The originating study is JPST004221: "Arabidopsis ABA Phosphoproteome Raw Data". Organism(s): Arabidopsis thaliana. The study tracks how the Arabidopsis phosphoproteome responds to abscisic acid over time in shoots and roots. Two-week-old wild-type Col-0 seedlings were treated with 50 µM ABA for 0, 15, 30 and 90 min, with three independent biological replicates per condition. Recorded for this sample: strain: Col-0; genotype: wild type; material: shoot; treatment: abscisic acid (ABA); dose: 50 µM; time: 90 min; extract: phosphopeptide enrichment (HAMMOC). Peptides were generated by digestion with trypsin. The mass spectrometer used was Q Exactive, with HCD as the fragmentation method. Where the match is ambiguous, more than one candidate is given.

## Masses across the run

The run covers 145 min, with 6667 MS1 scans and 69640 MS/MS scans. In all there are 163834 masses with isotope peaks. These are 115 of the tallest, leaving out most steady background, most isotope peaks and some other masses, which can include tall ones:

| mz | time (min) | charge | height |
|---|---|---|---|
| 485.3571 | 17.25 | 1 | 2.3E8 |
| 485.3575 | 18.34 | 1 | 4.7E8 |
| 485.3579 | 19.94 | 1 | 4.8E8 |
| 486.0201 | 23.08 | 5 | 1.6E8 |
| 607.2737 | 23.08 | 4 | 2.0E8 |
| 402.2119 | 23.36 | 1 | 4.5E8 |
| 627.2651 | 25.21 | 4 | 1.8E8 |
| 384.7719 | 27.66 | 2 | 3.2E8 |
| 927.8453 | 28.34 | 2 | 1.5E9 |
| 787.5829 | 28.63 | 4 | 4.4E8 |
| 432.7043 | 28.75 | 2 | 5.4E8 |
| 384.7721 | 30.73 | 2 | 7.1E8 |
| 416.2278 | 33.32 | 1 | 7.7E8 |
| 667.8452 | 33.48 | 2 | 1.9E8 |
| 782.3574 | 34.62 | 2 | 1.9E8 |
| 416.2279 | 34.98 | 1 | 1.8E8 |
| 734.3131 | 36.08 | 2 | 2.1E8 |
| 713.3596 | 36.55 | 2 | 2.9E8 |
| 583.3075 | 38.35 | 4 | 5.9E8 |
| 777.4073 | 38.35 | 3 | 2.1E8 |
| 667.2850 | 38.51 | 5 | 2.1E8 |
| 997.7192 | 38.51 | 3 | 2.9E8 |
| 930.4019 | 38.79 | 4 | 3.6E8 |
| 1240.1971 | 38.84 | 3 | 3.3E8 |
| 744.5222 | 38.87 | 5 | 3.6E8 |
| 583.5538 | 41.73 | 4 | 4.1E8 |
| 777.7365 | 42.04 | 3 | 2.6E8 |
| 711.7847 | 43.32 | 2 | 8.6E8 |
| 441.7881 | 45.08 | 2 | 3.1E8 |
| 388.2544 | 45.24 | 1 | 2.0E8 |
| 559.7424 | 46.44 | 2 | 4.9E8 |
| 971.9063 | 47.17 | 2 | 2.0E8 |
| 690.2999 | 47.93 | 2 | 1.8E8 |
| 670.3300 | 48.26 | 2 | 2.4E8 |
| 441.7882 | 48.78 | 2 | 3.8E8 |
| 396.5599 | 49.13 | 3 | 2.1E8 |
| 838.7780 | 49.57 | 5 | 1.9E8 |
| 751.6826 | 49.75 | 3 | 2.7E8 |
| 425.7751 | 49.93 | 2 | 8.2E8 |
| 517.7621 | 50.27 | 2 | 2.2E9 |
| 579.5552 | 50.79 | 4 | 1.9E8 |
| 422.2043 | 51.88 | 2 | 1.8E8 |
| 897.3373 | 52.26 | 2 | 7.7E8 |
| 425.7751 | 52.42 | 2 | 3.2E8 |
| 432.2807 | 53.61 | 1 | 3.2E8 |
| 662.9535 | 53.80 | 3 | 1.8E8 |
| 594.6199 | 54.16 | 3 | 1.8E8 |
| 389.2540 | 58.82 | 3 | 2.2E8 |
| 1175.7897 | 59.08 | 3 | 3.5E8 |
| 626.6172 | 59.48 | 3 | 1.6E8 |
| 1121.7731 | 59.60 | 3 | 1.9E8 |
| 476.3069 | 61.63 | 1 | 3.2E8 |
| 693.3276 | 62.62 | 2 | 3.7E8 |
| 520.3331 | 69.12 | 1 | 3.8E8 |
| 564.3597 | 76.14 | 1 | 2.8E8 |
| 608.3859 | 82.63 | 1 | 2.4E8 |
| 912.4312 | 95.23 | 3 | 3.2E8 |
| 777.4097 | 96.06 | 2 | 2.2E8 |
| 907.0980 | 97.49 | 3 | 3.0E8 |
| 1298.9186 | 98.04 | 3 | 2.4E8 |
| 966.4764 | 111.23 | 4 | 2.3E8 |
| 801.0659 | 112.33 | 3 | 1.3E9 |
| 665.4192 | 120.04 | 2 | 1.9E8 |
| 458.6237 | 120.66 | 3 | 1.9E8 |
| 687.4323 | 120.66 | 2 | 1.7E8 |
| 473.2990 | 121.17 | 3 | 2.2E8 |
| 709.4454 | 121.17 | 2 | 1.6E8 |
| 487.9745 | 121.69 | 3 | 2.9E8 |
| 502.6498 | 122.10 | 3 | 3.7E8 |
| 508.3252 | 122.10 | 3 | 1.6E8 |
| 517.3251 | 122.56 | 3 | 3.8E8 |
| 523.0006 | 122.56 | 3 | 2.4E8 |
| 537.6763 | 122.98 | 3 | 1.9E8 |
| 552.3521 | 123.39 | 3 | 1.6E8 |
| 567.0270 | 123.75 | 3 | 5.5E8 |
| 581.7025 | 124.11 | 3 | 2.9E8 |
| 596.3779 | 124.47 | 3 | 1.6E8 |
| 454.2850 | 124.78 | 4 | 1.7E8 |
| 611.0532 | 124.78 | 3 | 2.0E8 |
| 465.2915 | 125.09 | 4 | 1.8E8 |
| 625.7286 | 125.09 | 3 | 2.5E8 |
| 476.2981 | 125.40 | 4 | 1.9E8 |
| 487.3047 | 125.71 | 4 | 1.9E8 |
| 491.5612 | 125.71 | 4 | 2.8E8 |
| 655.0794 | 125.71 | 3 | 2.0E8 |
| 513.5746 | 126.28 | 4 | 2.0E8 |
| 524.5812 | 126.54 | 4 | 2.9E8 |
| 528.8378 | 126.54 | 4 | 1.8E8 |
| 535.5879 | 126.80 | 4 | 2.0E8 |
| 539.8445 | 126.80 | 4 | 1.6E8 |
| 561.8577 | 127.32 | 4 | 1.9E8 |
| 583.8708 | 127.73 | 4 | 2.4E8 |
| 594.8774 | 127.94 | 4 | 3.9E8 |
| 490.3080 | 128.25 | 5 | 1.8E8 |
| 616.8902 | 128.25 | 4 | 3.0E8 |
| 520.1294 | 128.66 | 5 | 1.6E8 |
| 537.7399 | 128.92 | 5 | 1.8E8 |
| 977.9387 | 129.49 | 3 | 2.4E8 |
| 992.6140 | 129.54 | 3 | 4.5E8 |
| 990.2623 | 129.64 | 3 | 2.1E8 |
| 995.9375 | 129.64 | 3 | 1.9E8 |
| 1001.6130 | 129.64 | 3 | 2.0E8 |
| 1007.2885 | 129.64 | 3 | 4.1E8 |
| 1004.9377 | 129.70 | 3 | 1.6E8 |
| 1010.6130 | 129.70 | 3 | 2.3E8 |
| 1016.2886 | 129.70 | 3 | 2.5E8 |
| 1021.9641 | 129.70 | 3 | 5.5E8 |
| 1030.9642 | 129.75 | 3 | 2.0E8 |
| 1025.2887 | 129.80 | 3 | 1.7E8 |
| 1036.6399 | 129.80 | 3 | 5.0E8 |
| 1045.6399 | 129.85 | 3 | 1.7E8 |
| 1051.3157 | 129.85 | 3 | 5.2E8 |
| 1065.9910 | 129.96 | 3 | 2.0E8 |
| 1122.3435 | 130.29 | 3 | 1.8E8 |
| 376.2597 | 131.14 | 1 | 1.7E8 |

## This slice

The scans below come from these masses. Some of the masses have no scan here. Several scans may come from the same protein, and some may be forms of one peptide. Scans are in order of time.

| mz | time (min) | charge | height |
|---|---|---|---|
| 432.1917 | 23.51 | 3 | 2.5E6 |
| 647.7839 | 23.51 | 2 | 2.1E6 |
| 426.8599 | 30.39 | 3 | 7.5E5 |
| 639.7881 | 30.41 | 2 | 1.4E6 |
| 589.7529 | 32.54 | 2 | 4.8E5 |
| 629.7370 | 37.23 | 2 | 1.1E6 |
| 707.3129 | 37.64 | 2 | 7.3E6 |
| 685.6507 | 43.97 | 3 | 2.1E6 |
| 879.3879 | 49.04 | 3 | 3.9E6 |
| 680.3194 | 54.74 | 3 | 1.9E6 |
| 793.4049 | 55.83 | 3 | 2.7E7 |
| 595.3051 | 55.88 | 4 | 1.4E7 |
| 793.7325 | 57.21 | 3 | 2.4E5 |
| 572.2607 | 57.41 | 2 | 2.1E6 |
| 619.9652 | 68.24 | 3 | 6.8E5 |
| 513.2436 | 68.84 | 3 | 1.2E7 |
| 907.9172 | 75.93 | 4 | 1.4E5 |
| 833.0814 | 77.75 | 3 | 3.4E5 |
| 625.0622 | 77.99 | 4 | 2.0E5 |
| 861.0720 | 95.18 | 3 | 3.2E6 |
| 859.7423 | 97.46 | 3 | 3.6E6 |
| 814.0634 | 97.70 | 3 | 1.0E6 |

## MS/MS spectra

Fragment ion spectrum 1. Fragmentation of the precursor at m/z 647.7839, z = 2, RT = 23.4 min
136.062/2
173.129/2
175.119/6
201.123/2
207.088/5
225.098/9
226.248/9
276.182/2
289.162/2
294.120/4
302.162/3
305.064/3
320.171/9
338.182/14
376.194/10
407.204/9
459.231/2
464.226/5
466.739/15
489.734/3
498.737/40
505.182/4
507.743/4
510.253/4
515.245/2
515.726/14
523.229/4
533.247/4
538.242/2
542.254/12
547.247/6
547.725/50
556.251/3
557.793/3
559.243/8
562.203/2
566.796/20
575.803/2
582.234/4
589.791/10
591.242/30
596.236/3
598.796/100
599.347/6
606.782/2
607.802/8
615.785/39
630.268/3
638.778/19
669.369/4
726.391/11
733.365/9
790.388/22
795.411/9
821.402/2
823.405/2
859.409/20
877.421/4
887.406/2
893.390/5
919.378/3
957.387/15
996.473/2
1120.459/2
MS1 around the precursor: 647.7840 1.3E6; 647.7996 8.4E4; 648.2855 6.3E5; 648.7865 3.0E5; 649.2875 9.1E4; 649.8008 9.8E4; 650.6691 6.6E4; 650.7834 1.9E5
Fragment ions:
y1 175.119
y2 289.162
y3 376.194
y4 523.229
y6 733.365
y7 790.388
y8 957.387
y9^2 547.725
y10^2 591.242
b2 201.123
b3 338.182
b4 505.182
b5 562.203
b8 919.378
b10 1120.459
y4-CH4SO 459.231
y6-CH4SO 669.369
y7-CH4SO 726.391
y8-H3PO4 859.409
y8-CH4SO 893.390
y9-H3PO4 996.473
y9-H3PO4^2 498.737
y9-CH4SO^2 515.726
y10-H3PO4^2 542.254
y10-CH4SO^2 559.243
y10-H2O^2 582.234
b3-H2O 320.171
b4-H3PO4 407.204
b5-H3PO4 464.226
b8-H3PO4 821.402
a2 173.129
precursor-H3PO4^2 598.796
precursor-CH4SO^2 615.785
precursor-H2O^2 638.778
int(SH-H2O) 207.088
int(SH) 225.098
int(HS[Phospho]) 305.064
Matches:
  ISHS[Phospho]GPLM[Oxidation]SNR (prob. 99%)
From: Protein kinase domain-containing protein (AXX17_At1g03000, A0A178W4V0)

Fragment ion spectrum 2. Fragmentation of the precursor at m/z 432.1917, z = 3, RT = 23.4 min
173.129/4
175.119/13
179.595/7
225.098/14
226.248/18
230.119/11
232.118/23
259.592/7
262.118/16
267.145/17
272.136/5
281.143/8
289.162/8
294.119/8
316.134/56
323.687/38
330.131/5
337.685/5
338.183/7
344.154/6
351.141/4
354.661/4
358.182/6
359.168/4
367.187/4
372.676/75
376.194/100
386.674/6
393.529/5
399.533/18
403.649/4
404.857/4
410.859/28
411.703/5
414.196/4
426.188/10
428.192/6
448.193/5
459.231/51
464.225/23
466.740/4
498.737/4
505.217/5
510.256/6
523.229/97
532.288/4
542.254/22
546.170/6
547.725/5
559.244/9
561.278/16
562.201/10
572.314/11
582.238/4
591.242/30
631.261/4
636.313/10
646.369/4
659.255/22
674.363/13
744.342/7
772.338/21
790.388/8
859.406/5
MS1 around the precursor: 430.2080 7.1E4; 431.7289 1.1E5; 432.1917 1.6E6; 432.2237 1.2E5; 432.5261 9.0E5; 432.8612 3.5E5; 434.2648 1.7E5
The same neutral mass as scan 1, at another charge and at about the same time. The peaks in common include that scan's b5, y1, y2, y3, y4, y7, y9^2 and y10^2.
Fragment ions:
y1 175.119
y2 289.162
y3 376.194
y4 523.229
y4^2 262.118
y5 636.313
y6^2 367.187
y7 790.388
y9^2 547.725
y10^2 591.242
b3 338.183
b5 562.201
b6 659.255
b6^2 330.131
b7 772.338
b7^2 386.674
y2-NH3 272.136
y3-H2O 358.182
y3-NH3 359.168
y3-H2O^2 179.595
y4-CH4SO 459.231
y4-H2O 505.217
y4-CH4SO^2 230.119
y5-CH4SO 572.314
y8-H3PO4 859.406
y9-H3PO4^2 498.737
y10-H3PO4^2 542.254
y10-CH4SO^2 559.244
y10-H2O^2 582.238
b5-H3PO4 464.225
b6-H3PO4 561.278
b6-H3PO4^2 281.143
b7-H3PO4 674.363
b7-H3PO4^2 337.685
a2 173.129
a6 631.261
a7 744.342
precursor-H3PO4^3 399.533
precursor-CH4SO^3 410.859
precursor-H2O^3 426.188
int(SH) 225.098
Matches:
  ISHS[Phospho]GPLM[Oxidation]SNR (prob. 99%)
From: Protein kinase domain-containing protein (AXX17_At1g03000, A0A178W4V0)

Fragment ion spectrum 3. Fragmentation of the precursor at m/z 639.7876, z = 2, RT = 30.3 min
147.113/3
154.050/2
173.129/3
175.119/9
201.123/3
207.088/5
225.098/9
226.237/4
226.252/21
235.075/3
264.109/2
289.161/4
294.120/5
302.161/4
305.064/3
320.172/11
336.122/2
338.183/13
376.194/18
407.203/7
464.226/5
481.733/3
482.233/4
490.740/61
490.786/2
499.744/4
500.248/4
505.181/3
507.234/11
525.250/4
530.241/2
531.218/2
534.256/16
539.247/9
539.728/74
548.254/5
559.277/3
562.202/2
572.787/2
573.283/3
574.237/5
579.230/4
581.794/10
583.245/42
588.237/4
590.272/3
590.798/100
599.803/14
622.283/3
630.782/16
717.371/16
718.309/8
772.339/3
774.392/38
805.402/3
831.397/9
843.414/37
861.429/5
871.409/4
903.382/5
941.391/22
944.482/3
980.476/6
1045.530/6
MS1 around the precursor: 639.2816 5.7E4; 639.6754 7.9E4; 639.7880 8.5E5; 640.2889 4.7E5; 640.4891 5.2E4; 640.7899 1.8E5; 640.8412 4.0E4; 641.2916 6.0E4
Relative to scan 1, the neutral mass is about 15.99 Da lighter. Shared peaks include that scan's b2, b3, b4, b5, y1, y2 and y3. Moved by the same mass: scan 1's b8 to 903.382, y4 to 507.234, y6 to 717.371, y7 to 774.392, y8 to 941.391.
Fragment ions:
y1 175.119
y2 289.161
y3 376.194
y4 507.234
y6 717.371
y7 774.392
y8 941.391
y9^2 539.728
y10^2 583.245
b2 201.123
b3 338.183
b4 505.181
b5 562.202
b7 772.339
b8 903.382
y8-H3PO4 843.414
y9-H3PO4 980.476
y9-H3PO4^2 490.740
y9-NH3^2 531.218
y10-H3PO4^2 534.256
y10-H2O^2 574.237
b3-H2O 320.172
b4-H3PO4 407.203
b5-H3PO4 464.226
b8-H3PO4 805.402
a2 173.129
precursor-H3PO4^2 590.798
precursor-H2O^2 630.782
int(SH-H2O) 207.088
int(SH) 225.098
int(HS[Phospho]) 305.064
Matches:
  ISHS[Phospho]GPLMSNR (prob. 99%)
From: Protein kinase domain-containing protein (AXX17_At1g03000, A0A178W4V0)

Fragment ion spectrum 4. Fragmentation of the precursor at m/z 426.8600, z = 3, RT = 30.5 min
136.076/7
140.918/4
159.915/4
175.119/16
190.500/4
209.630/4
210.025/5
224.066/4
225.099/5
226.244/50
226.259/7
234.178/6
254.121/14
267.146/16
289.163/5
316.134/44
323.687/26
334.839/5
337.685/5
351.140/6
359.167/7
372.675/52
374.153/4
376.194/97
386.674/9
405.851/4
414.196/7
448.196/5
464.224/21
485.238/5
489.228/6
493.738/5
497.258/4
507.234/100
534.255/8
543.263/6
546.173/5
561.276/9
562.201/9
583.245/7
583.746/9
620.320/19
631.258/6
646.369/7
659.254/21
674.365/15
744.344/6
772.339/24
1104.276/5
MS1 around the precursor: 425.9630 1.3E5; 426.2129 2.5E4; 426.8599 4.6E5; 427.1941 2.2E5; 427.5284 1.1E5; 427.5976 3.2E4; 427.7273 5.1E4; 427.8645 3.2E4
Same neutral mass as scan 3, in a different charge state and at about the same time. Recurring here: scan 3's b5, b7, y1, y2, y3, y4 and y10^2.
Fragment ions:
y1 175.119
y2 289.163
y3 376.194
y4 507.234
y4^2 254.121
y5 620.320
y10^2 583.245
b5 562.201
b6 659.254
b7 772.339
b7^2 386.674
y3-NH3 359.167
y4-H2O 489.228
y10-H3PO4^2 534.255
b5-H3PO4 464.224
b6-H3PO4 561.276
b7-H3PO4 674.365
b7-H3PO4^2 337.685
a6 631.258
a7 744.344
int(SH) 225.099
int(PLMSN) 543.263
y10^2 isotope 583.746
Matches:
  ISHS[Phospho]GPLMSNR (prob. 65%)
  IS[Phospho]HSGPLMSNR (prob. 35%)
These differ only in where the modification sits.
From: Protein kinase domain-containing protein (AXX17_At1g03000, A0A178W4V0)

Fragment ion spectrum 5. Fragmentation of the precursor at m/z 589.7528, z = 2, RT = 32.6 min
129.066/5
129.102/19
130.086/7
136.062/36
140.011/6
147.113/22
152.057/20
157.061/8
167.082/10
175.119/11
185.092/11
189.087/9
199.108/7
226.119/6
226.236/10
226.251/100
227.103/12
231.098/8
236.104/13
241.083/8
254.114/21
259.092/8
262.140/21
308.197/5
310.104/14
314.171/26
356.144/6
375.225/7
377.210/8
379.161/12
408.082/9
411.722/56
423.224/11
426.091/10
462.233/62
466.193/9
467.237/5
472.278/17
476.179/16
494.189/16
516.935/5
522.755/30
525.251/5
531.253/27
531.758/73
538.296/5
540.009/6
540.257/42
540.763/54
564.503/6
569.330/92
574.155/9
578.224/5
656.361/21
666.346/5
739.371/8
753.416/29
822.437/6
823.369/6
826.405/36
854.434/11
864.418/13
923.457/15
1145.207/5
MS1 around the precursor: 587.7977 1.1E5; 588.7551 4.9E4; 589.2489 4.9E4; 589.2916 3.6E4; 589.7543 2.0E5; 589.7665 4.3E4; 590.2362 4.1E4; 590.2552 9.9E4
Fragment ions:
y1 147.113
y2 262.140
y3 375.225
y4 472.278
y5 569.330
y6 656.361
y7 753.416
y7^2 377.210
b2 259.092
b3 426.091
y1-H2O 129.102
y1-NH3 130.086
y8-H3PO4 822.437
y8-H3PO4^2 411.722
b2-H2O 241.083
b3-H2O 408.082
a2 231.098
precursor-H3PO4^2 540.763
int(PPL) 308.197
int(PPLD) 423.224
Matches:
  EES[Phospho]PSPPLDK (prob. 99%)
From: DNA-directed RNA polymerase subunit beta, putative (DUF630 and DUF632) (At4g35240, F4JMA6)

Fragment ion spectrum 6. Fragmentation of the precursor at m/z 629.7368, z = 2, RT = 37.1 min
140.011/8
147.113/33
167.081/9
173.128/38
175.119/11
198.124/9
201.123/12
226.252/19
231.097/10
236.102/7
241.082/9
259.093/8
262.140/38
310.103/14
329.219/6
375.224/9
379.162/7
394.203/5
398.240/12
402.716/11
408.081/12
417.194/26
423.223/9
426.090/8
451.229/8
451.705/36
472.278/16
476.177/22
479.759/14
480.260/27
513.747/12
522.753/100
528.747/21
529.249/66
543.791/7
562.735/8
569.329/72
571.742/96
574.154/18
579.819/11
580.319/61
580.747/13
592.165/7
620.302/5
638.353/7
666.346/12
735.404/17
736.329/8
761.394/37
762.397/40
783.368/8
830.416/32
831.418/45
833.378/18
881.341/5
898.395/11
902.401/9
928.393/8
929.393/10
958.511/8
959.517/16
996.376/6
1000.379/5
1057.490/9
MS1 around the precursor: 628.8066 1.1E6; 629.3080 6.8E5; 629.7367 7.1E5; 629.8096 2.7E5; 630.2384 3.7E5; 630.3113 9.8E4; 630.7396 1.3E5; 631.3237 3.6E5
Against scan 5, the neutral mass is about 79.97 Da heavier. Recurring here: that scan's b2, b3, y1, y2, y3, y4 and y5. Shifted by that mass, divided by the ion's charge: scan 5's y6 to 736.329, y7 to 833.378, y7^2 to 417.194.
Fragment ions:
y1 147.113
y2 262.140
y3 375.224
y4 472.278
y5 569.329
y6 736.329
y7 833.378
y7^2 417.194
y8 1000.379
b2 259.093
b3 426.090
y6-H3PO4 638.353
y7-H3PO4 735.404
y8-H3PO4 902.401
y8-H3PO4^2 451.705
b2-H2O 241.082
b3-H2O 408.081
b5-H3PO4 592.165
a2 231.097
precursor-H3PO4^2 580.747
int(PPLD) 423.223
Matches:
  EES[Phospho]PS[Phospho]PPLDK (prob. 99%)
From: DNA-directed RNA polymerase subunit beta, putative (DUF630 and DUF632) (At4g35240, F4JMA6)

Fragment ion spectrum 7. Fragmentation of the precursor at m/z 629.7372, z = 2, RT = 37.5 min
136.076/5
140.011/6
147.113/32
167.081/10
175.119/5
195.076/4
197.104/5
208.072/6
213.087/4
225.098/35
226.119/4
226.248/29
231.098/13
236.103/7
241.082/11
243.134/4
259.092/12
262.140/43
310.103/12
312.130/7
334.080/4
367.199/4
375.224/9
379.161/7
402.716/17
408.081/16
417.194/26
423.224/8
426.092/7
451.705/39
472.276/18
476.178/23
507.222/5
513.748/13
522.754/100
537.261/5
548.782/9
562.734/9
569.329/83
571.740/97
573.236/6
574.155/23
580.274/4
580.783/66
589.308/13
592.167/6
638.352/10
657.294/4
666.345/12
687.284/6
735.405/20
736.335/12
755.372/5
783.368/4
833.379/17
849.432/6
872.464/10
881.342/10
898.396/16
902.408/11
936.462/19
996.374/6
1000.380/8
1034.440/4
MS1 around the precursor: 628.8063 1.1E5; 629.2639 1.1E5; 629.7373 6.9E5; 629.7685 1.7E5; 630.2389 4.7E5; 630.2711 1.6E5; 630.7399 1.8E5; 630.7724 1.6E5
The same precursor as scan 6 and at about the same time. The peaks in common include that scan's y2, y3, y4, y5, y6, y7, y7^2 and y8.
Fragment ions:
y1 147.113
y2 262.140
y3 375.224
y4 472.276
y5 569.329
y6 736.335
y7 833.379
y7^2 417.194
y8 1000.380
b2 259.092
b3 426.092
y6-H3PO4 638.352
y7-H3PO4 735.405
y8-H3PO4 902.408
y8-H3PO4^2 451.705
b2-H2O 241.082
b3-H2O 408.081
b5-H3PO4 592.167
a2 231.098
int(PPLD) 423.224
Matches:
  EES[Phospho]PS[Phospho]PPLDK (prob. 99%)
From: DNA-directed RNA polymerase subunit beta, putative (DUF630 and DUF632) (At4g35240, F4JMA6)

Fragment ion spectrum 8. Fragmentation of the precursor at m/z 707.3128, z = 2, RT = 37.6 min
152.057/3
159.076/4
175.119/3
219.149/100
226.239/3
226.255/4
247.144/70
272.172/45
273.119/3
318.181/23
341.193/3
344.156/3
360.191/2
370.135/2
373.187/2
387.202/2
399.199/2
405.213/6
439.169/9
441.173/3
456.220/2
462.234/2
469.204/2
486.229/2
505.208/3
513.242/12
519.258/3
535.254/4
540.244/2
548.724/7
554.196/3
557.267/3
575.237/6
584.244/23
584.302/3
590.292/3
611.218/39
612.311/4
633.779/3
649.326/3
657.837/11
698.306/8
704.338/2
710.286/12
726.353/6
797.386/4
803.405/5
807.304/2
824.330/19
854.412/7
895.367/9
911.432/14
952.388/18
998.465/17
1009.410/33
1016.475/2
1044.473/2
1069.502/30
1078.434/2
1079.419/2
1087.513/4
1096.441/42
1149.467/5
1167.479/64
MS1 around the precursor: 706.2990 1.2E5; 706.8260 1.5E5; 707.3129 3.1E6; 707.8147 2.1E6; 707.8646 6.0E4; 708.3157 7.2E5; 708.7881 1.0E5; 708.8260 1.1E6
Fragment ions:
y1 175.119
y2 272.172
y3 439.169
y4 554.196
y5 611.218
y6 710.286
y7 824.330
y8 895.367
y9 952.388
y10 1009.410
y10^2 505.208
y11 1096.441
y11^2 548.724
y12 1167.479
y12^2 584.244
y13^2 633.779
b2 247.144
b3 318.181
b4 405.213
b5 462.234
b6 519.258
b7 590.292
b8 704.338
b9 803.405
y3-H3PO4 341.193
y4-H3PO4 456.220
y5-H3PO4 513.242
y6-H3PO4 612.311
y7-H3PO4 726.353
y7-NH3 807.304
y8-H3PO4 797.386
y8-H3PO4^2 399.199
y9-H3PO4 854.412
y10-H3PO4 911.432
y11-H3PO4 998.465
y11-H2O 1078.434
y11-NH3 1079.419
y12-H3PO4 1069.502
y12-H2O 1149.467
y12-H3PO4^2 535.254
y12-H2O^2 575.237
b4-H2O 387.202
b12-H3PO4 1044.473
a2 219.149
precursor-H2O^2 698.306
int(AS) 159.076
int(ASGG) 273.119
Matches:
  FVASGGANVGDS[Phospho]PR (prob. 99%)
From: DNA-directed RNA polymerase subunit beta, putative (DUF630 and DUF632) (At4g35240, F4JMA6)

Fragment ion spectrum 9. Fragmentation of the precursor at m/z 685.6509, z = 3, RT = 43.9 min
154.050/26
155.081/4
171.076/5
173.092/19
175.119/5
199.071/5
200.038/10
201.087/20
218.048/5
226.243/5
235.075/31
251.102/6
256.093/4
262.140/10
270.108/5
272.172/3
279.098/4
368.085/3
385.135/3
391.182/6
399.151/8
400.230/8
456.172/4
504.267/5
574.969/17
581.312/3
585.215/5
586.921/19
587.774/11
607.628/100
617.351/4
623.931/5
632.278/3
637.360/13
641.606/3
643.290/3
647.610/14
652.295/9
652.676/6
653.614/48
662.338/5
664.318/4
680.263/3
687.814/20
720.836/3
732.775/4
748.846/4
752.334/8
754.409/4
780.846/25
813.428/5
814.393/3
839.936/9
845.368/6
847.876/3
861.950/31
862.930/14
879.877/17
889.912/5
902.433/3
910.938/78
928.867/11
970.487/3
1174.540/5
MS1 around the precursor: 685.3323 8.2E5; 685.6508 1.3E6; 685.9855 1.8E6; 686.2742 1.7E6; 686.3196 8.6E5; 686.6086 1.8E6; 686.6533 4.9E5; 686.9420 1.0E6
Fragment ions:
y1 175.119
y3 400.230
y11^2 720.836
y15^2 910.938
y15^3 607.628
b2 235.075
y14-H3PO4^2 813.428
y15-H3PO4^2 861.950
y15-NH3^2 902.433
b2-CH4SO 171.076
precursor-CH4SO^3 664.318
Matches:
  SM[Oxidation]PPSVVYEQRPTS[Phospho]PQR (prob. 80%)
  SM[Oxidation]PPSVVYEQRPT[Phospho]SPQR (prob. 10%)
These differ only in where the modification sits.
From: DNA-directed RNA polymerase subunit beta, putative (DUF630 and DUF632) (At4g35240, F4JMA6)

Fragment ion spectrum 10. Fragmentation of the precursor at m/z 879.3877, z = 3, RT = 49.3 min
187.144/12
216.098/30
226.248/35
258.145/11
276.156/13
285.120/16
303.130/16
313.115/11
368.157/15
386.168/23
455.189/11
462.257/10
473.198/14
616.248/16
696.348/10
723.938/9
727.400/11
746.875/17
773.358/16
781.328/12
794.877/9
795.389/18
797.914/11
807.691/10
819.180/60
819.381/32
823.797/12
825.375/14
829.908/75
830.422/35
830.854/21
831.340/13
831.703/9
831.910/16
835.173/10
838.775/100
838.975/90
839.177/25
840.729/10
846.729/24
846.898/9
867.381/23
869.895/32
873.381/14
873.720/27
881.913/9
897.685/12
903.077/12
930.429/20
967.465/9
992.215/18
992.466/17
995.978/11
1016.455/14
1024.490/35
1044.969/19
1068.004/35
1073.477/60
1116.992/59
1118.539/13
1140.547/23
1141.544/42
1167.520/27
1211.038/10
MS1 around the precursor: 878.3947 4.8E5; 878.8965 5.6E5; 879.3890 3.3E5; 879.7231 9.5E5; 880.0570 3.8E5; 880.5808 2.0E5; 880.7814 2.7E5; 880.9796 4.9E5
Fragment ions:
y2 276.156
y4 462.257
y7 825.375
y14^2 794.877
y17^2 930.429
y19^2 1016.455
y20^2 1044.969
y21^2 1073.477
y22^2 1116.992
y23^2 1167.520
y24^2 1211.038
y24^3 807.691
b3 216.098
b4 303.130
y2-H2O 258.145
y7-H3PO4 727.400
y16-H3PO4^2 831.910
y19-H3PO4^2 967.465
y20-H3PO4^2 995.978
y21-H3PO4^2 1024.490
y22-H3PO4^2 1068.004
y23-H3PO4^2 1118.539
b4-H2O 285.120
b5-H2O 386.168
b6-H2O 473.198
precursor-H3PO4^3 846.729
precursor-H2O^3 873.381
precursor-NH3^3 873.720
Matches:
  SGASTSGGGDVGDASAYQSRPS[Phospho]VSVEK (prob. 75%)
  SGASTSGGGDVGDASAYQS[Phospho]RPSVSVEK (prob. 5%)
  SGASTSGGGDVGDASAYQSRPSVS[Phospho]VEK (prob. 5%)
These differ only in where the modification sits.
From: DNA-directed RNA polymerase subunit beta, putative (DUF630 and DUF632) (At4g35240, F4JMA6)

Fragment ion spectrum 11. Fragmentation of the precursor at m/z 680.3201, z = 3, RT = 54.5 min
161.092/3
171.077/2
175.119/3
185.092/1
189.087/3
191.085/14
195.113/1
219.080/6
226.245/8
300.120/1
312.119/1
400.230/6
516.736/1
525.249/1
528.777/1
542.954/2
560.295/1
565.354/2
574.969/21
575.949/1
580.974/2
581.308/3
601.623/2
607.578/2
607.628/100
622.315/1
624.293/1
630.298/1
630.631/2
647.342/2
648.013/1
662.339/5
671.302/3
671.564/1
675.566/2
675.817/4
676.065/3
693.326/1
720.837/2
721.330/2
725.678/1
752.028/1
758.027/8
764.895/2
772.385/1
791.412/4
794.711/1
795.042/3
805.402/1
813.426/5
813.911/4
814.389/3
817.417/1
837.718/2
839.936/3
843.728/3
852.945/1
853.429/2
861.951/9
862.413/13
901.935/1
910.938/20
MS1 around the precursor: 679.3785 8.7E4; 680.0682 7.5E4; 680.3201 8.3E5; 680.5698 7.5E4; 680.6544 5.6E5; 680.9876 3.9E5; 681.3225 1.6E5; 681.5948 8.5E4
Fragment ions:
y1 175.119
y3 400.230
y8^2 525.249
y10^2 671.302
y11^2 720.837
y14^2 862.413
y15^2 910.938
y15^3 607.628
b2 219.080
y8-NH3^2 516.736
y10-H3PO4^2 622.315
y13-H3PO4^2 764.895
y14-H3PO4^2 813.426
y15-H3PO4^2 861.951
y15-H2O^2 901.935
a2 191.085
Matches:
  SMPPSVVYEQRPTS[Phospho]PQR (prob. 90%)
  SMPPSVVYEQRPT[Phospho]SPQR (prob. 10%)
These differ only in where the modification sits.
From: DNA-directed RNA polymerase subunit beta, putative (DUF630 and DUF632) (At4g35240, F4JMA6)

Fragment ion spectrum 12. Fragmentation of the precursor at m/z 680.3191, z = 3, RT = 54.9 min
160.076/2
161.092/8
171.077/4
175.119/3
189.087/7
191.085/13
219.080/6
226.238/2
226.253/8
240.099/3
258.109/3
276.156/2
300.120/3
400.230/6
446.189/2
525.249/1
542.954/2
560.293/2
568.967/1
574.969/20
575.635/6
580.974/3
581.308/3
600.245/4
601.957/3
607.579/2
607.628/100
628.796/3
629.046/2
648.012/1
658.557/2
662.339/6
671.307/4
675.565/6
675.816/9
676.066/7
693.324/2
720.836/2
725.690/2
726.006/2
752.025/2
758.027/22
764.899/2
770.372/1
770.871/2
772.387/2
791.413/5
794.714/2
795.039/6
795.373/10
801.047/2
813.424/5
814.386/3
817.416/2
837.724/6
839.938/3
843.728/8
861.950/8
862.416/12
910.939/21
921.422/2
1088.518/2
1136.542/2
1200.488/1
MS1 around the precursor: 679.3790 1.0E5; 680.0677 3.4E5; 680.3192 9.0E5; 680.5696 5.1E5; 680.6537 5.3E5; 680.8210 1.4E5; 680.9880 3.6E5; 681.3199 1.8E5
The same precursor as scan 11 and at about the same time. The peaks in common include scan 11's y1, y3, y8^2, y10^2, y11^2, y14^2, y15^2 and y15^3.
Fragment ions:
y1 175.119
y3 400.230
y8^2 525.249
y10^2 671.307
y11^2 720.836
y12^2 770.372
y14^2 862.416
y15^2 910.939
y15^3 607.628
b2 219.080
y13-H3PO4^2 764.899
y14-H3PO4^2 813.424
y15-H3PO4^2 861.950
a2 191.085
y12^2 isotope 770.871
Matches:
  SMPPSVVYEQRPTS[Phospho]PQR (prob. 85%)
  SMPPSVVYEQRPT[Phospho]SPQR (prob. 10%)
These differ only in where the modification sits.
From: DNA-directed RNA polymerase subunit beta, putative (DUF630 and DUF632) (At4g35240, F4JMA6)

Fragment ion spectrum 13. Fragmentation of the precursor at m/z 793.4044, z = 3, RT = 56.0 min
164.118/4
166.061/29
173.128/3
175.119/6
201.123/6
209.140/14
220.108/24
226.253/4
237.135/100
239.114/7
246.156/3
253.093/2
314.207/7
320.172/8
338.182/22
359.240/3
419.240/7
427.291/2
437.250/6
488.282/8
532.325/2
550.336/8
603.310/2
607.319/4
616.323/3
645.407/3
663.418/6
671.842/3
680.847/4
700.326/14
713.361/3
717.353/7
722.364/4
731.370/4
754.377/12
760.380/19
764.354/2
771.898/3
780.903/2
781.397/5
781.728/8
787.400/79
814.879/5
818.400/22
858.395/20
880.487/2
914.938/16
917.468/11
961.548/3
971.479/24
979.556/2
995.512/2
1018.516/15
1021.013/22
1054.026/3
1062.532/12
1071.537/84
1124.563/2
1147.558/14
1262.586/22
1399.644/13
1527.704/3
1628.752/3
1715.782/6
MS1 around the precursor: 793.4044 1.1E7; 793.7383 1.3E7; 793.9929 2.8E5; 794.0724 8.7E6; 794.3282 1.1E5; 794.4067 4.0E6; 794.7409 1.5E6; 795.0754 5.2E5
Fragment ions:
y1 175.119
y2 246.156
y3 359.240
y4 488.282
y5 603.310
y6 717.353
y7 818.400
y8 917.468
y9 1018.516
y10 1147.558
y11 1262.586
y12 1399.644
y12^2 700.326
y13 1527.704
y13^2 764.354
y14 1628.752
y14^2 814.879
y15 1715.782
y15^2 858.395
y16^2 914.938
y17^2 971.479
y18^2 1021.013
y19^2 1071.537
y20^3 760.380
b2 237.135
b3 338.182
b4 437.250
b5 550.336
b6 663.418
b9 979.556
b11^2 616.323
b12^2 680.847
b13^2 731.370
b14^2 780.903
y19-H2O^2 1062.532
b3-H2O 320.172
b4-H2O 419.240
b5-H2O 532.325
b6-H2O 645.407
b9-H2O 961.548
b11-H2O^2 607.319
b12-H2O^2 671.842
b13-H2O^2 722.364
b14-H2O^2 771.898
a2 209.140
precursor-H2O^3 787.400
int(TV-CO) 173.128
int(TV) 201.123
int(HT) 239.114
int(HD) 253.093
int(TVL) 314.207
int(TVLI) 427.291
Matches:
  VHTVLISTQHDETVTNDEIAR (prob. 99%)
From: S-adenosylmethionine synthase 1 (SAM1, P23686) (or a close relative)

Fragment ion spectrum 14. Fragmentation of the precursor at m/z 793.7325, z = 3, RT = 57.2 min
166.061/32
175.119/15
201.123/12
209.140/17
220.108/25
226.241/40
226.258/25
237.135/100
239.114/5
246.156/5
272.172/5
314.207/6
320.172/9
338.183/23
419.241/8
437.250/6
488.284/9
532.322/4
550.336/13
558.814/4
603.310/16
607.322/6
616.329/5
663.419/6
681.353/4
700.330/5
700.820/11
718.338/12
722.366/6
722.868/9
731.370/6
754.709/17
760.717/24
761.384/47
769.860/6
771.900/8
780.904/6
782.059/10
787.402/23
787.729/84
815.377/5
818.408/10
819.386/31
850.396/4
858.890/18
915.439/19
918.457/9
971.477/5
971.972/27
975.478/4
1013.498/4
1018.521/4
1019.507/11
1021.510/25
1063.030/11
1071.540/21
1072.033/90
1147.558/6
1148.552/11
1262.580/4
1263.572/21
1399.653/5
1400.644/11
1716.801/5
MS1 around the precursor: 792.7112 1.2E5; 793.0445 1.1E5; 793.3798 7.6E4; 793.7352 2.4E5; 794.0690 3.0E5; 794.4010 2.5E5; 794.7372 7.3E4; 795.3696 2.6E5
Relative to scan 13, this peptide measures about 0.98 Da heavier. Shared peaks include that scan's b6, b11^2, b13^2, b14^2, y1, y2, y4 and y5. Moved by the same mass: scan 13's y6 to 718.338, y7 to 819.386, y8 to 918.457, y9 to 1019.507, y10 to 1148.552.
Fragment ions:
y1 175.119
y2 246.156
y4 488.284
y5 603.310
y6 718.338
y7 819.386
y8 918.457
y9 1019.507
y10 1148.552
y11 1263.572
y12 1400.644
y12^2 700.820
y14^2 815.377
y15^2 858.890
y16^2 915.439
y17^2 971.972
y18^2 1021.510
y19^2 1072.033
b2 237.135
b3 338.183
b4 437.250
b5 550.336
b6 663.419
b10^2 558.814
b11^2 616.329
b13^2 731.370
b14^2 780.904
y6-H2O 700.330
y19-H2O^2 1063.030
b3-H2O 320.172
b4-H2O 419.241
b5-H2O 532.322
b11-H2O^2 607.322
b13-H2O^2 722.366
b13-NH3^2 722.868
b14-H2O^2 771.900
a2 209.140
precursor-H2O^3 787.729
int(TV) 201.123
int(HT) 239.114
int(TVL) 314.207
Matches:
  VHTVLISTQHDETVTN[Deamidated]DEIAR (prob. 99%)
From: S-adenosylmethionine synthase 1 (SAM1, P23686) (or a close relative)

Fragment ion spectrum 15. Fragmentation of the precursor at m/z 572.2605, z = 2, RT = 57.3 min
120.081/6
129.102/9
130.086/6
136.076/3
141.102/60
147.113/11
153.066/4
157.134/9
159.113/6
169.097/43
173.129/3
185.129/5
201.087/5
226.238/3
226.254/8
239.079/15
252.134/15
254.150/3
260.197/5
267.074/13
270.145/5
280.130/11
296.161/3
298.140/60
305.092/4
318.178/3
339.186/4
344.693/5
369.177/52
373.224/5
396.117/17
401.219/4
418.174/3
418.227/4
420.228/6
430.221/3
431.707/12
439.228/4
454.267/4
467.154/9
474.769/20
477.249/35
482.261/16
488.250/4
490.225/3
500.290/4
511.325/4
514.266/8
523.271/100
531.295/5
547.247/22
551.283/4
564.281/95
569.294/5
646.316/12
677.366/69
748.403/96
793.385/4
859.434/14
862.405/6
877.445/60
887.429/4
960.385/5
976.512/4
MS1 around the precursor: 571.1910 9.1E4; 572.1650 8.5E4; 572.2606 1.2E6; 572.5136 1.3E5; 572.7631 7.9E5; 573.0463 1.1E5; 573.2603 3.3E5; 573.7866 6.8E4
Fragment ions:
y1 147.113
y2 260.197
y3 420.228
y4 477.249
y5 564.281
y6 677.366
y6^2 339.186
y7 748.403
y8 877.445
y8^2 439.228
y9 976.512
b2 267.074
b3 396.117
b4 467.154
y1-H2O 129.102
y1-NH3 130.086
y8-H2O 859.434
y8-H2O^2 430.221
b2-H3PO4 169.097
b3-H3PO4 298.140
b4-H3PO4 369.177
b5-H3PO4 482.261
b6-H3PO4 569.294
a2 239.079
precursor-H3PO4^2 523.271
int(AL-CO) 157.134
int(AL) 185.129
int(EA) 201.087
int(SGC[Carbamidomethyl]) 305.092
int(LSGC[Carbamidomethyl]) 418.174
Matches:
  S[Phospho]VEALSGC[Carbamidomethyl]LK (prob. 99%)
From: Pyruvate kinase (At3g52990, Q94KE3)

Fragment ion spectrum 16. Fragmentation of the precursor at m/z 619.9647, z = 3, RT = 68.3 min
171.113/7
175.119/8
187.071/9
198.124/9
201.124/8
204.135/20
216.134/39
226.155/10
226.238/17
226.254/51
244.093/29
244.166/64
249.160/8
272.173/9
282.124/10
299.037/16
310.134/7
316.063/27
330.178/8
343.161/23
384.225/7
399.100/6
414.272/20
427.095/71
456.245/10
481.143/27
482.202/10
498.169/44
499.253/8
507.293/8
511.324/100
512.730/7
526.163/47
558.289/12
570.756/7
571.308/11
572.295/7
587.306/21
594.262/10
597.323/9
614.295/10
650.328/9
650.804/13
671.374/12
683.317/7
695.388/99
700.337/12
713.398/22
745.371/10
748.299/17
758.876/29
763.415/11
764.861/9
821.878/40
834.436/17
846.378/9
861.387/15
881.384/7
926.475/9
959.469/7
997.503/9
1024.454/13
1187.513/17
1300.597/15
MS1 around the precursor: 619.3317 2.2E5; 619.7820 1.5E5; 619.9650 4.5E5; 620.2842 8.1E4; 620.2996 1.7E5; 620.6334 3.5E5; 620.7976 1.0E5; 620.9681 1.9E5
Fragment ions:
y2 244.166
y4 482.202
y5^2 310.134
y6 748.299
y7 861.387
y8 1024.454
y8^2 512.730
y9 1187.513
y9^2 594.262
y10 1300.597
y10^2 650.804
y11^2 700.337
y12^2 764.861
y13^2 821.878
b2 216.134
b3 330.178
b5 558.289
b6 671.374
b7 834.436
b8 997.503
b8^2 499.253
y2-H2O 226.155
y4-H3PO4 384.225
y6-H3PO4 650.328
y7-H3PO4 763.415
y8-H3PO4 926.475
b2-H2O 198.124
b13-H3PO4^2 758.876
precursor-H3PO4^3 587.306
precursor-NH3^3 614.295
int(NEV) 343.161
int(NEVL) 456.245
Matches:
  SKNEVLYYLEHGT[Phospho]PK (prob. 99%)
From: Methyl-CpG-binding domain-containing protein 5 (MBD5, Q9SNC0)

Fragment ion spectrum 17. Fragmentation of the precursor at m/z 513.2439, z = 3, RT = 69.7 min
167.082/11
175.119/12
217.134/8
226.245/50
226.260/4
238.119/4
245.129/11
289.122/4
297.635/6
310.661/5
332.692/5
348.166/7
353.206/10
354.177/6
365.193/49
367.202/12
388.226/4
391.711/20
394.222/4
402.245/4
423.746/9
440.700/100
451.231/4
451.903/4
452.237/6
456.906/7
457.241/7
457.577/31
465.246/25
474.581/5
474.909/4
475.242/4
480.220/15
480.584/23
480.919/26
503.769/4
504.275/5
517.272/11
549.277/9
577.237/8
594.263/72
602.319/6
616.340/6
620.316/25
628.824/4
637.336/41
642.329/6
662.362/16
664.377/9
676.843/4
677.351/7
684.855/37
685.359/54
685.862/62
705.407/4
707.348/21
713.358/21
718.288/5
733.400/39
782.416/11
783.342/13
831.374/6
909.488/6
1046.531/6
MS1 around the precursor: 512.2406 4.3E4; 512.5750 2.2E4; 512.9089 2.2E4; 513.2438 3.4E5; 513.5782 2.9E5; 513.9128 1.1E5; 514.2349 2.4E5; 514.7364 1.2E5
Fragment ions: no ion series assigned
Matches: none found

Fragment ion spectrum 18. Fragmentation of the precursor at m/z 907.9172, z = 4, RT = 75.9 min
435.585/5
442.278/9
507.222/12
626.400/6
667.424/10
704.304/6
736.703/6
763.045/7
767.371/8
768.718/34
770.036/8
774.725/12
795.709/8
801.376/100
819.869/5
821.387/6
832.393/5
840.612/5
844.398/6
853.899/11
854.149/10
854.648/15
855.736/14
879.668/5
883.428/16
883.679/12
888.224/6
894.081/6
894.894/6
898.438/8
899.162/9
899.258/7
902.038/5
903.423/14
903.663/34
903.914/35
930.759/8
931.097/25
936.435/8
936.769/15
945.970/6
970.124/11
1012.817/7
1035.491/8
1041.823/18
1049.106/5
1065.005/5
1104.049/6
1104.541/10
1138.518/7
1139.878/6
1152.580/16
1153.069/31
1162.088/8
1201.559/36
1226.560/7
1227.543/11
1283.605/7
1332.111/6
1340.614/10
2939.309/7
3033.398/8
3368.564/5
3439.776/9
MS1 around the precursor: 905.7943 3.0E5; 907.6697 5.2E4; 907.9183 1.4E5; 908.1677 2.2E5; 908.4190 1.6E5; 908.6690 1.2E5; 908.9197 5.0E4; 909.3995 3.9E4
Fragment ions: no ion series assigned
Matches: no reliable match

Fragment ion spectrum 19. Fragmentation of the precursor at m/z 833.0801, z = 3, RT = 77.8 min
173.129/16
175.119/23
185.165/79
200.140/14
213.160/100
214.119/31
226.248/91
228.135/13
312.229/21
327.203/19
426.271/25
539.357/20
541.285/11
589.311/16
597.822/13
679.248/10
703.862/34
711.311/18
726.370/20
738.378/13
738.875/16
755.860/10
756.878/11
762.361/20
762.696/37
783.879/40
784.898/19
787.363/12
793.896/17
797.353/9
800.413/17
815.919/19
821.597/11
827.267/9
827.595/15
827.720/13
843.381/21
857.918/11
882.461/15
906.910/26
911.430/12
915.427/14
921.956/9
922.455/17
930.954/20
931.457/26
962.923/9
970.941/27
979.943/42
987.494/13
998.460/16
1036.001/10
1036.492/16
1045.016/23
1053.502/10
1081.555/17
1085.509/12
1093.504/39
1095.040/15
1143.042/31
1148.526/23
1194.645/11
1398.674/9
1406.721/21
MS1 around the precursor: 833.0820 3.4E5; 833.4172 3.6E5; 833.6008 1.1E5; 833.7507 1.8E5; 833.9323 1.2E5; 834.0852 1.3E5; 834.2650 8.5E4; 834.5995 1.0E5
Fragment ions:
y5 589.311
y6 726.370
y8 882.461
y10 1081.555
y10^2 541.285
y11 1194.645
y11^2 597.822
y13 1406.721
y13^2 703.862
y14^2 787.363
y16^2 915.427
y17^2 979.943
y18^2 1036.492
y19^2 1093.504
y20^2 1143.042
y20^3 762.361
b2 213.160
b3 312.229
b4 426.271
b5 539.357
y14-H3PO4^2 738.378
y16-NH3^2 906.910
y17-H3PO4^2 930.954
y17-H2O^2 970.941
y18-H3PO4^2 987.494
b12-H2O 1398.674
a2 185.165
int(NI-CO) 200.140
int(VN) 214.119
int(NI) 228.135
int(LVN) 327.203
y14-H3PO4^2 isotope 738.875
y20^3 isotope 762.696
y17-H3PO4^2 isotope 931.457
Matches:
  VLVNIEQQS[Phospho]PDIAQGVHGHFTK (prob. 99%)
From: S-adenosylmethionine synthase 1 (SAM1, P23686) (or a close relative)

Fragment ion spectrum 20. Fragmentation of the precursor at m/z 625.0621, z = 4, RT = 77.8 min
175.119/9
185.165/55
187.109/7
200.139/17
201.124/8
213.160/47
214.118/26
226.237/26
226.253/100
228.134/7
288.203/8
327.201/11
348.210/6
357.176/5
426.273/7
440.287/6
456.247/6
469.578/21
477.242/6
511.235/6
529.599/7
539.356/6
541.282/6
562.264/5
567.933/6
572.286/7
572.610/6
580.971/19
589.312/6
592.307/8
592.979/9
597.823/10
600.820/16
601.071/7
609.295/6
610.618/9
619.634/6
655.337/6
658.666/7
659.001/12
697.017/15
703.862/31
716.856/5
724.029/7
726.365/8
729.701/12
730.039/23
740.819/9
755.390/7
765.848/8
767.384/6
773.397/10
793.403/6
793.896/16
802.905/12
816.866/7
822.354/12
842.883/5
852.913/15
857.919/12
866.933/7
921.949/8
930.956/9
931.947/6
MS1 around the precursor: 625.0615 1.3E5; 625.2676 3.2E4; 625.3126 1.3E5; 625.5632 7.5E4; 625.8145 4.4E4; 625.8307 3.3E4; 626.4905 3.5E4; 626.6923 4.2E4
Same neutral mass as scan 19, at another charge and at about the same time. The peaks in common include scan 19's b2, b4, b5, y5, y6, y10^2, y11^2 and y13^2.
Fragment ions:
y5 589.312
y6 726.365
y10^2 541.282
y11^2 597.823
y12^2 655.337
y13^2 703.862
y13^3 469.578
y15^3 567.933
y16^3 610.618
b2 213.160
b4 426.273
b5 539.356
y5-NH3 572.286
y15-NH3^2 842.883
y17-H3PO4^2 930.956
a2 185.165
int(LVN) 327.201
int(NIE) 357.176
int(LVNI) 440.287
int(VNIE) 456.247
Matches:
  VLVNIEQQS[Phospho]PDIAQGVHGHFTK (prob. 99%)
From: S-adenosylmethionine synthase 1 (SAM1, P23686) (or a close relative)

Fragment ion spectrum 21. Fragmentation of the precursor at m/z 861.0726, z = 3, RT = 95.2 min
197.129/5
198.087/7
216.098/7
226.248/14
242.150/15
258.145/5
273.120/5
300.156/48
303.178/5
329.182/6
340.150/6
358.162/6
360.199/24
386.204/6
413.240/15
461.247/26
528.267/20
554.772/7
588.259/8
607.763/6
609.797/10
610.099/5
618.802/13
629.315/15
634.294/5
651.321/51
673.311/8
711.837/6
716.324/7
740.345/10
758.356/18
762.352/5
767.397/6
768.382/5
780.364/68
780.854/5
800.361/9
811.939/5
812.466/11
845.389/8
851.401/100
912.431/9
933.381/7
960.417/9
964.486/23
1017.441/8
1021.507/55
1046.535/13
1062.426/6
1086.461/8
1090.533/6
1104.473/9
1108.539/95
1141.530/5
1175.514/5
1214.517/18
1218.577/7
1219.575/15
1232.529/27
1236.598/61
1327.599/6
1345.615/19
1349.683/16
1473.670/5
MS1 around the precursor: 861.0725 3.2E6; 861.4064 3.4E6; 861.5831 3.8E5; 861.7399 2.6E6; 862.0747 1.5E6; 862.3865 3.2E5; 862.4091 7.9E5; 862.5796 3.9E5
Fragment ions:
y2 303.178
y3 360.199
y4 461.247
y5 651.321
y6 780.364
y7 851.401
y8 964.486
y9 1021.507
y10 1108.539
y10^2 554.772
y11 1236.598
y11^2 618.802
y12 1349.683
y17^2 912.431
y21^2 1141.530
b3 300.156
b4 413.240
b5 528.267
b6 629.315
b7 758.356
b8 845.389
b9 960.417
b10 1017.441
b11 1104.473
b12 1232.529
b13 1345.615
b14 1473.670
y5-NH3 634.294
y6-H2O 762.352
y10-H2O 1090.533
y11-H2O 1218.577
y11-NH3 1219.575
y11-H2O^2 609.797
b7-H2O 740.345
b11-H2O 1086.461
b12-H2O 1214.517
b13-H2O 1327.599
int(SQ-H2O) 198.087
int(SQ) 216.098
int(QI) 242.150
int(SGL) 258.145
int(GSQ) 273.120
int(SQI) 329.182
int(ELD-H2O) 340.150
int(ELD) 358.162
int(GSQI) 386.204
Matches:
  AVELDTESDGSQIQSGLAEW[Trp->Kynurenin]TGQR (prob. 90%)
From: Glutaredoxin-C2 (GRXC2, Q9FNE2)

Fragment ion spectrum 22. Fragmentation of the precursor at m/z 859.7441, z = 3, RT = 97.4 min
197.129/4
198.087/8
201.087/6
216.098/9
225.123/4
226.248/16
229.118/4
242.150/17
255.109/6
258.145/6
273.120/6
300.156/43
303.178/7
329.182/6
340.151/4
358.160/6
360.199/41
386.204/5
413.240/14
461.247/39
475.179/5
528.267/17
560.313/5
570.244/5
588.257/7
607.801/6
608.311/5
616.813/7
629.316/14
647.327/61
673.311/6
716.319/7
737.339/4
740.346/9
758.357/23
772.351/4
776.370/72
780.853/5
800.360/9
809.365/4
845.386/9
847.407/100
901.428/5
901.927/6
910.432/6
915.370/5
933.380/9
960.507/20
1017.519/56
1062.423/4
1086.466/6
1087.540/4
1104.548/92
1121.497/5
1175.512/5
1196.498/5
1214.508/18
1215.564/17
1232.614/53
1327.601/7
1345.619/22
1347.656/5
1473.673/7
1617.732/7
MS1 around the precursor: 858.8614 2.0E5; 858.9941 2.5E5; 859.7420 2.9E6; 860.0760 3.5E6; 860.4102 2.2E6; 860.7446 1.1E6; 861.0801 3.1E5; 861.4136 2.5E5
Relative to scan 21, this peptide measures about 3.99 Da lighter. The peaks in common include scan 21's b6, b7, b8, b13, b14, y2, y3 and y4. Shifted by that mass: scan 21's y5 to 647.327, y6 to 776.370, y7 to 847.407, y9 to 1017.519, y10 to 1104.548.
Fragment ions:
y2 303.178
y3 360.199
y4 461.247
y5 647.327
y6 776.370
y7 847.407
y9 1017.519
y10 1104.548
y11 1232.614
y17^2 910.432
b3 300.156
b4 413.240
b5 528.267
b6 629.316
b7 758.357
b8 845.386
b13 1345.619
b14 1473.673
b16 1617.732
y11-H2O^2 607.801
y17-H2O^2 901.428
y17-NH3^2 901.927
b7-H2O 740.346
b11-H2O 1086.466
b13-H2O 1327.601
int(SQ-H2O) 198.087
int(AE) 201.087
int(SQ) 216.098
int(VE) 229.118
int(QI) 242.150
int(GSQ-H2O) 255.109
int(SGL) 258.145
int(GSQ) 273.120
int(SQI) 329.182
int(ELD-H2O) 340.151
int(ELD) 358.160
int(GSQI) 386.204
Matches:
  AVELDTESDGSQIQSGLAEWTGQR (prob. 99%)
From: Glutaredoxin-C2 (GRXC2, Q9FNE2)

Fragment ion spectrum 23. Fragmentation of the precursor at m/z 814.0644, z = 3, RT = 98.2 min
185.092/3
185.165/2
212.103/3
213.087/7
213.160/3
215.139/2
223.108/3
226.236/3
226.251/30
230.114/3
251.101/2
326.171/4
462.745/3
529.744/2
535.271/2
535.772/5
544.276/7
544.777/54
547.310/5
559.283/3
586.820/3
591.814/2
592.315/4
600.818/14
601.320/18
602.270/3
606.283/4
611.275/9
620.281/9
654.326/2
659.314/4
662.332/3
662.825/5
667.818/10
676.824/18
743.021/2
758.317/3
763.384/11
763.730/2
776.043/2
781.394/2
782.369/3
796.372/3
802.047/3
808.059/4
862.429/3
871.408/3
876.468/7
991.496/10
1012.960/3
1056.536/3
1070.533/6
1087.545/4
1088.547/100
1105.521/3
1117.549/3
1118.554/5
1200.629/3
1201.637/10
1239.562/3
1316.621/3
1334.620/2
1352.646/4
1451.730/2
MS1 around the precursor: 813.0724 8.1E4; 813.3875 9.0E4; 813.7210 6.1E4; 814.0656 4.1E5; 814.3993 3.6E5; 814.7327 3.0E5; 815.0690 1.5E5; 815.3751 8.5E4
Fragment ions: no ion series assigned
Matches: unknown

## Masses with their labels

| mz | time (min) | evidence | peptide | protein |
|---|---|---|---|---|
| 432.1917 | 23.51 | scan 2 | ISHS[Phospho]GPLM[Oxidation]SNR | Protein kinase domain-containing protein (A0A178W4V0) |
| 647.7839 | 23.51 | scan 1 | ISHS[Phospho]GPLM[Oxidation]SNR | Protein kinase domain-containing protein (A0A178W4V0) |
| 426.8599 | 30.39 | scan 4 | ISHS[Phospho]GPLMSNR (site uncertain) | Protein kinase domain-containing protein (A0A178W4V0) |
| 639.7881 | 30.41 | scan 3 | ISHS[Phospho]GPLMSNR | Protein kinase domain-containing protein (A0A178W4V0) |
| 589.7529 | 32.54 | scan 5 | EES[Phospho]PSPPLDK | DNA-directed RNA polymerase subunit beta, putative (DUF630 and DUF632) (F4JMA6) |
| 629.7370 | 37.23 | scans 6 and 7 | EES[Phospho]PS[Phospho]PPLDK | DNA-directed RNA polymerase subunit beta, putative (DUF630 and DUF632) (F4JMA6) |
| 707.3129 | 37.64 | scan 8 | FVASGGANVGDS[Phospho]PR | DNA-directed RNA polymerase subunit beta, putative (DUF630 and DUF632) (F4JMA6) |
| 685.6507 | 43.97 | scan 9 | SM[Oxidation]PPSVVYEQRPTS[Phospho]PQR (site uncertain) | DNA-directed RNA polymerase subunit beta, putative (DUF630 and DUF632) (F4JMA6) |
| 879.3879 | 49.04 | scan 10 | SGASTSGGGDVGDASAYQSRPS[Phospho]VSVEK (site uncertain) | DNA-directed RNA polymerase subunit beta, putative (DUF630 and DUF632) (F4JMA6) |
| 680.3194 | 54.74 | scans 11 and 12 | SMPPSVVYEQRPTS[Phospho]PQR (site uncertain) | DNA-directed RNA polymerase subunit beta, putative (DUF630 and DUF632) (F4JMA6) |
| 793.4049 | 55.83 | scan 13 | VHTVLISTQHDETVTNDEIAR | SAM1 (or a close relative) |
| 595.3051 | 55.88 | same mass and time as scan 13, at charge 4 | VHTVLISTQHDETVTNDEIAR | SAM1 (or a close relative) |
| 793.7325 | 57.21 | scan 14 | VHTVLISTQHDETVTN[Deamidated]DEIAR | SAM1 (or a close relative) |
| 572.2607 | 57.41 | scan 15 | S[Phospho]VEALSGC[Carbamidomethyl]LK | Pyruvate kinase (Q94KE3) |
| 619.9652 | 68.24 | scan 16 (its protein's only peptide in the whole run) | SKNEVLYYLEHGT[Phospho]PK | MBD5 (rests on one peptide) |
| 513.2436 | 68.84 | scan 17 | unlabelled | - |
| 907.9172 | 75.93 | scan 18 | unlabelled | - |
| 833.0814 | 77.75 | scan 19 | VLVNIEQQS[Phospho]PDIAQGVHGHFTK | SAM1 (or a close relative) |
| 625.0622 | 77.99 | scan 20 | VLVNIEQQS[Phospho]PDIAQGVHGHFTK | SAM1 (or a close relative) |
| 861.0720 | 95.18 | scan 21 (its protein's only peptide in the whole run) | AVELDTESDGSQIQSGLAEW[Trp->Kynurenin]TGQR | GRXC2 (rests on one peptide) |
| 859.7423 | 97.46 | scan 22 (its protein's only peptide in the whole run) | AVELDTESDGSQIQSGLAEWTGQR | GRXC2 (rests on one peptide) |
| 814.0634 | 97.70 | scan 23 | unlabelled | - |

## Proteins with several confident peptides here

- Scans 5, 6, 7, 8, 9, 10, 11 and 12: 4 peptides of DNA-directed RNA polymerase subunit beta, putative (DUF630 and DUF632) (At4g35240, F4JMA6). These scans cover residues 62-75, 202-218 and 346-382 of its 865 residues.
- Scans 13, 14, 19 and 20: 2 peptides of S-adenosylmethionine synthase 1 (SAM1, P23686). These scans cover residues 92-113 and 188-208 of its 393 residues. Each could also come from a close relative.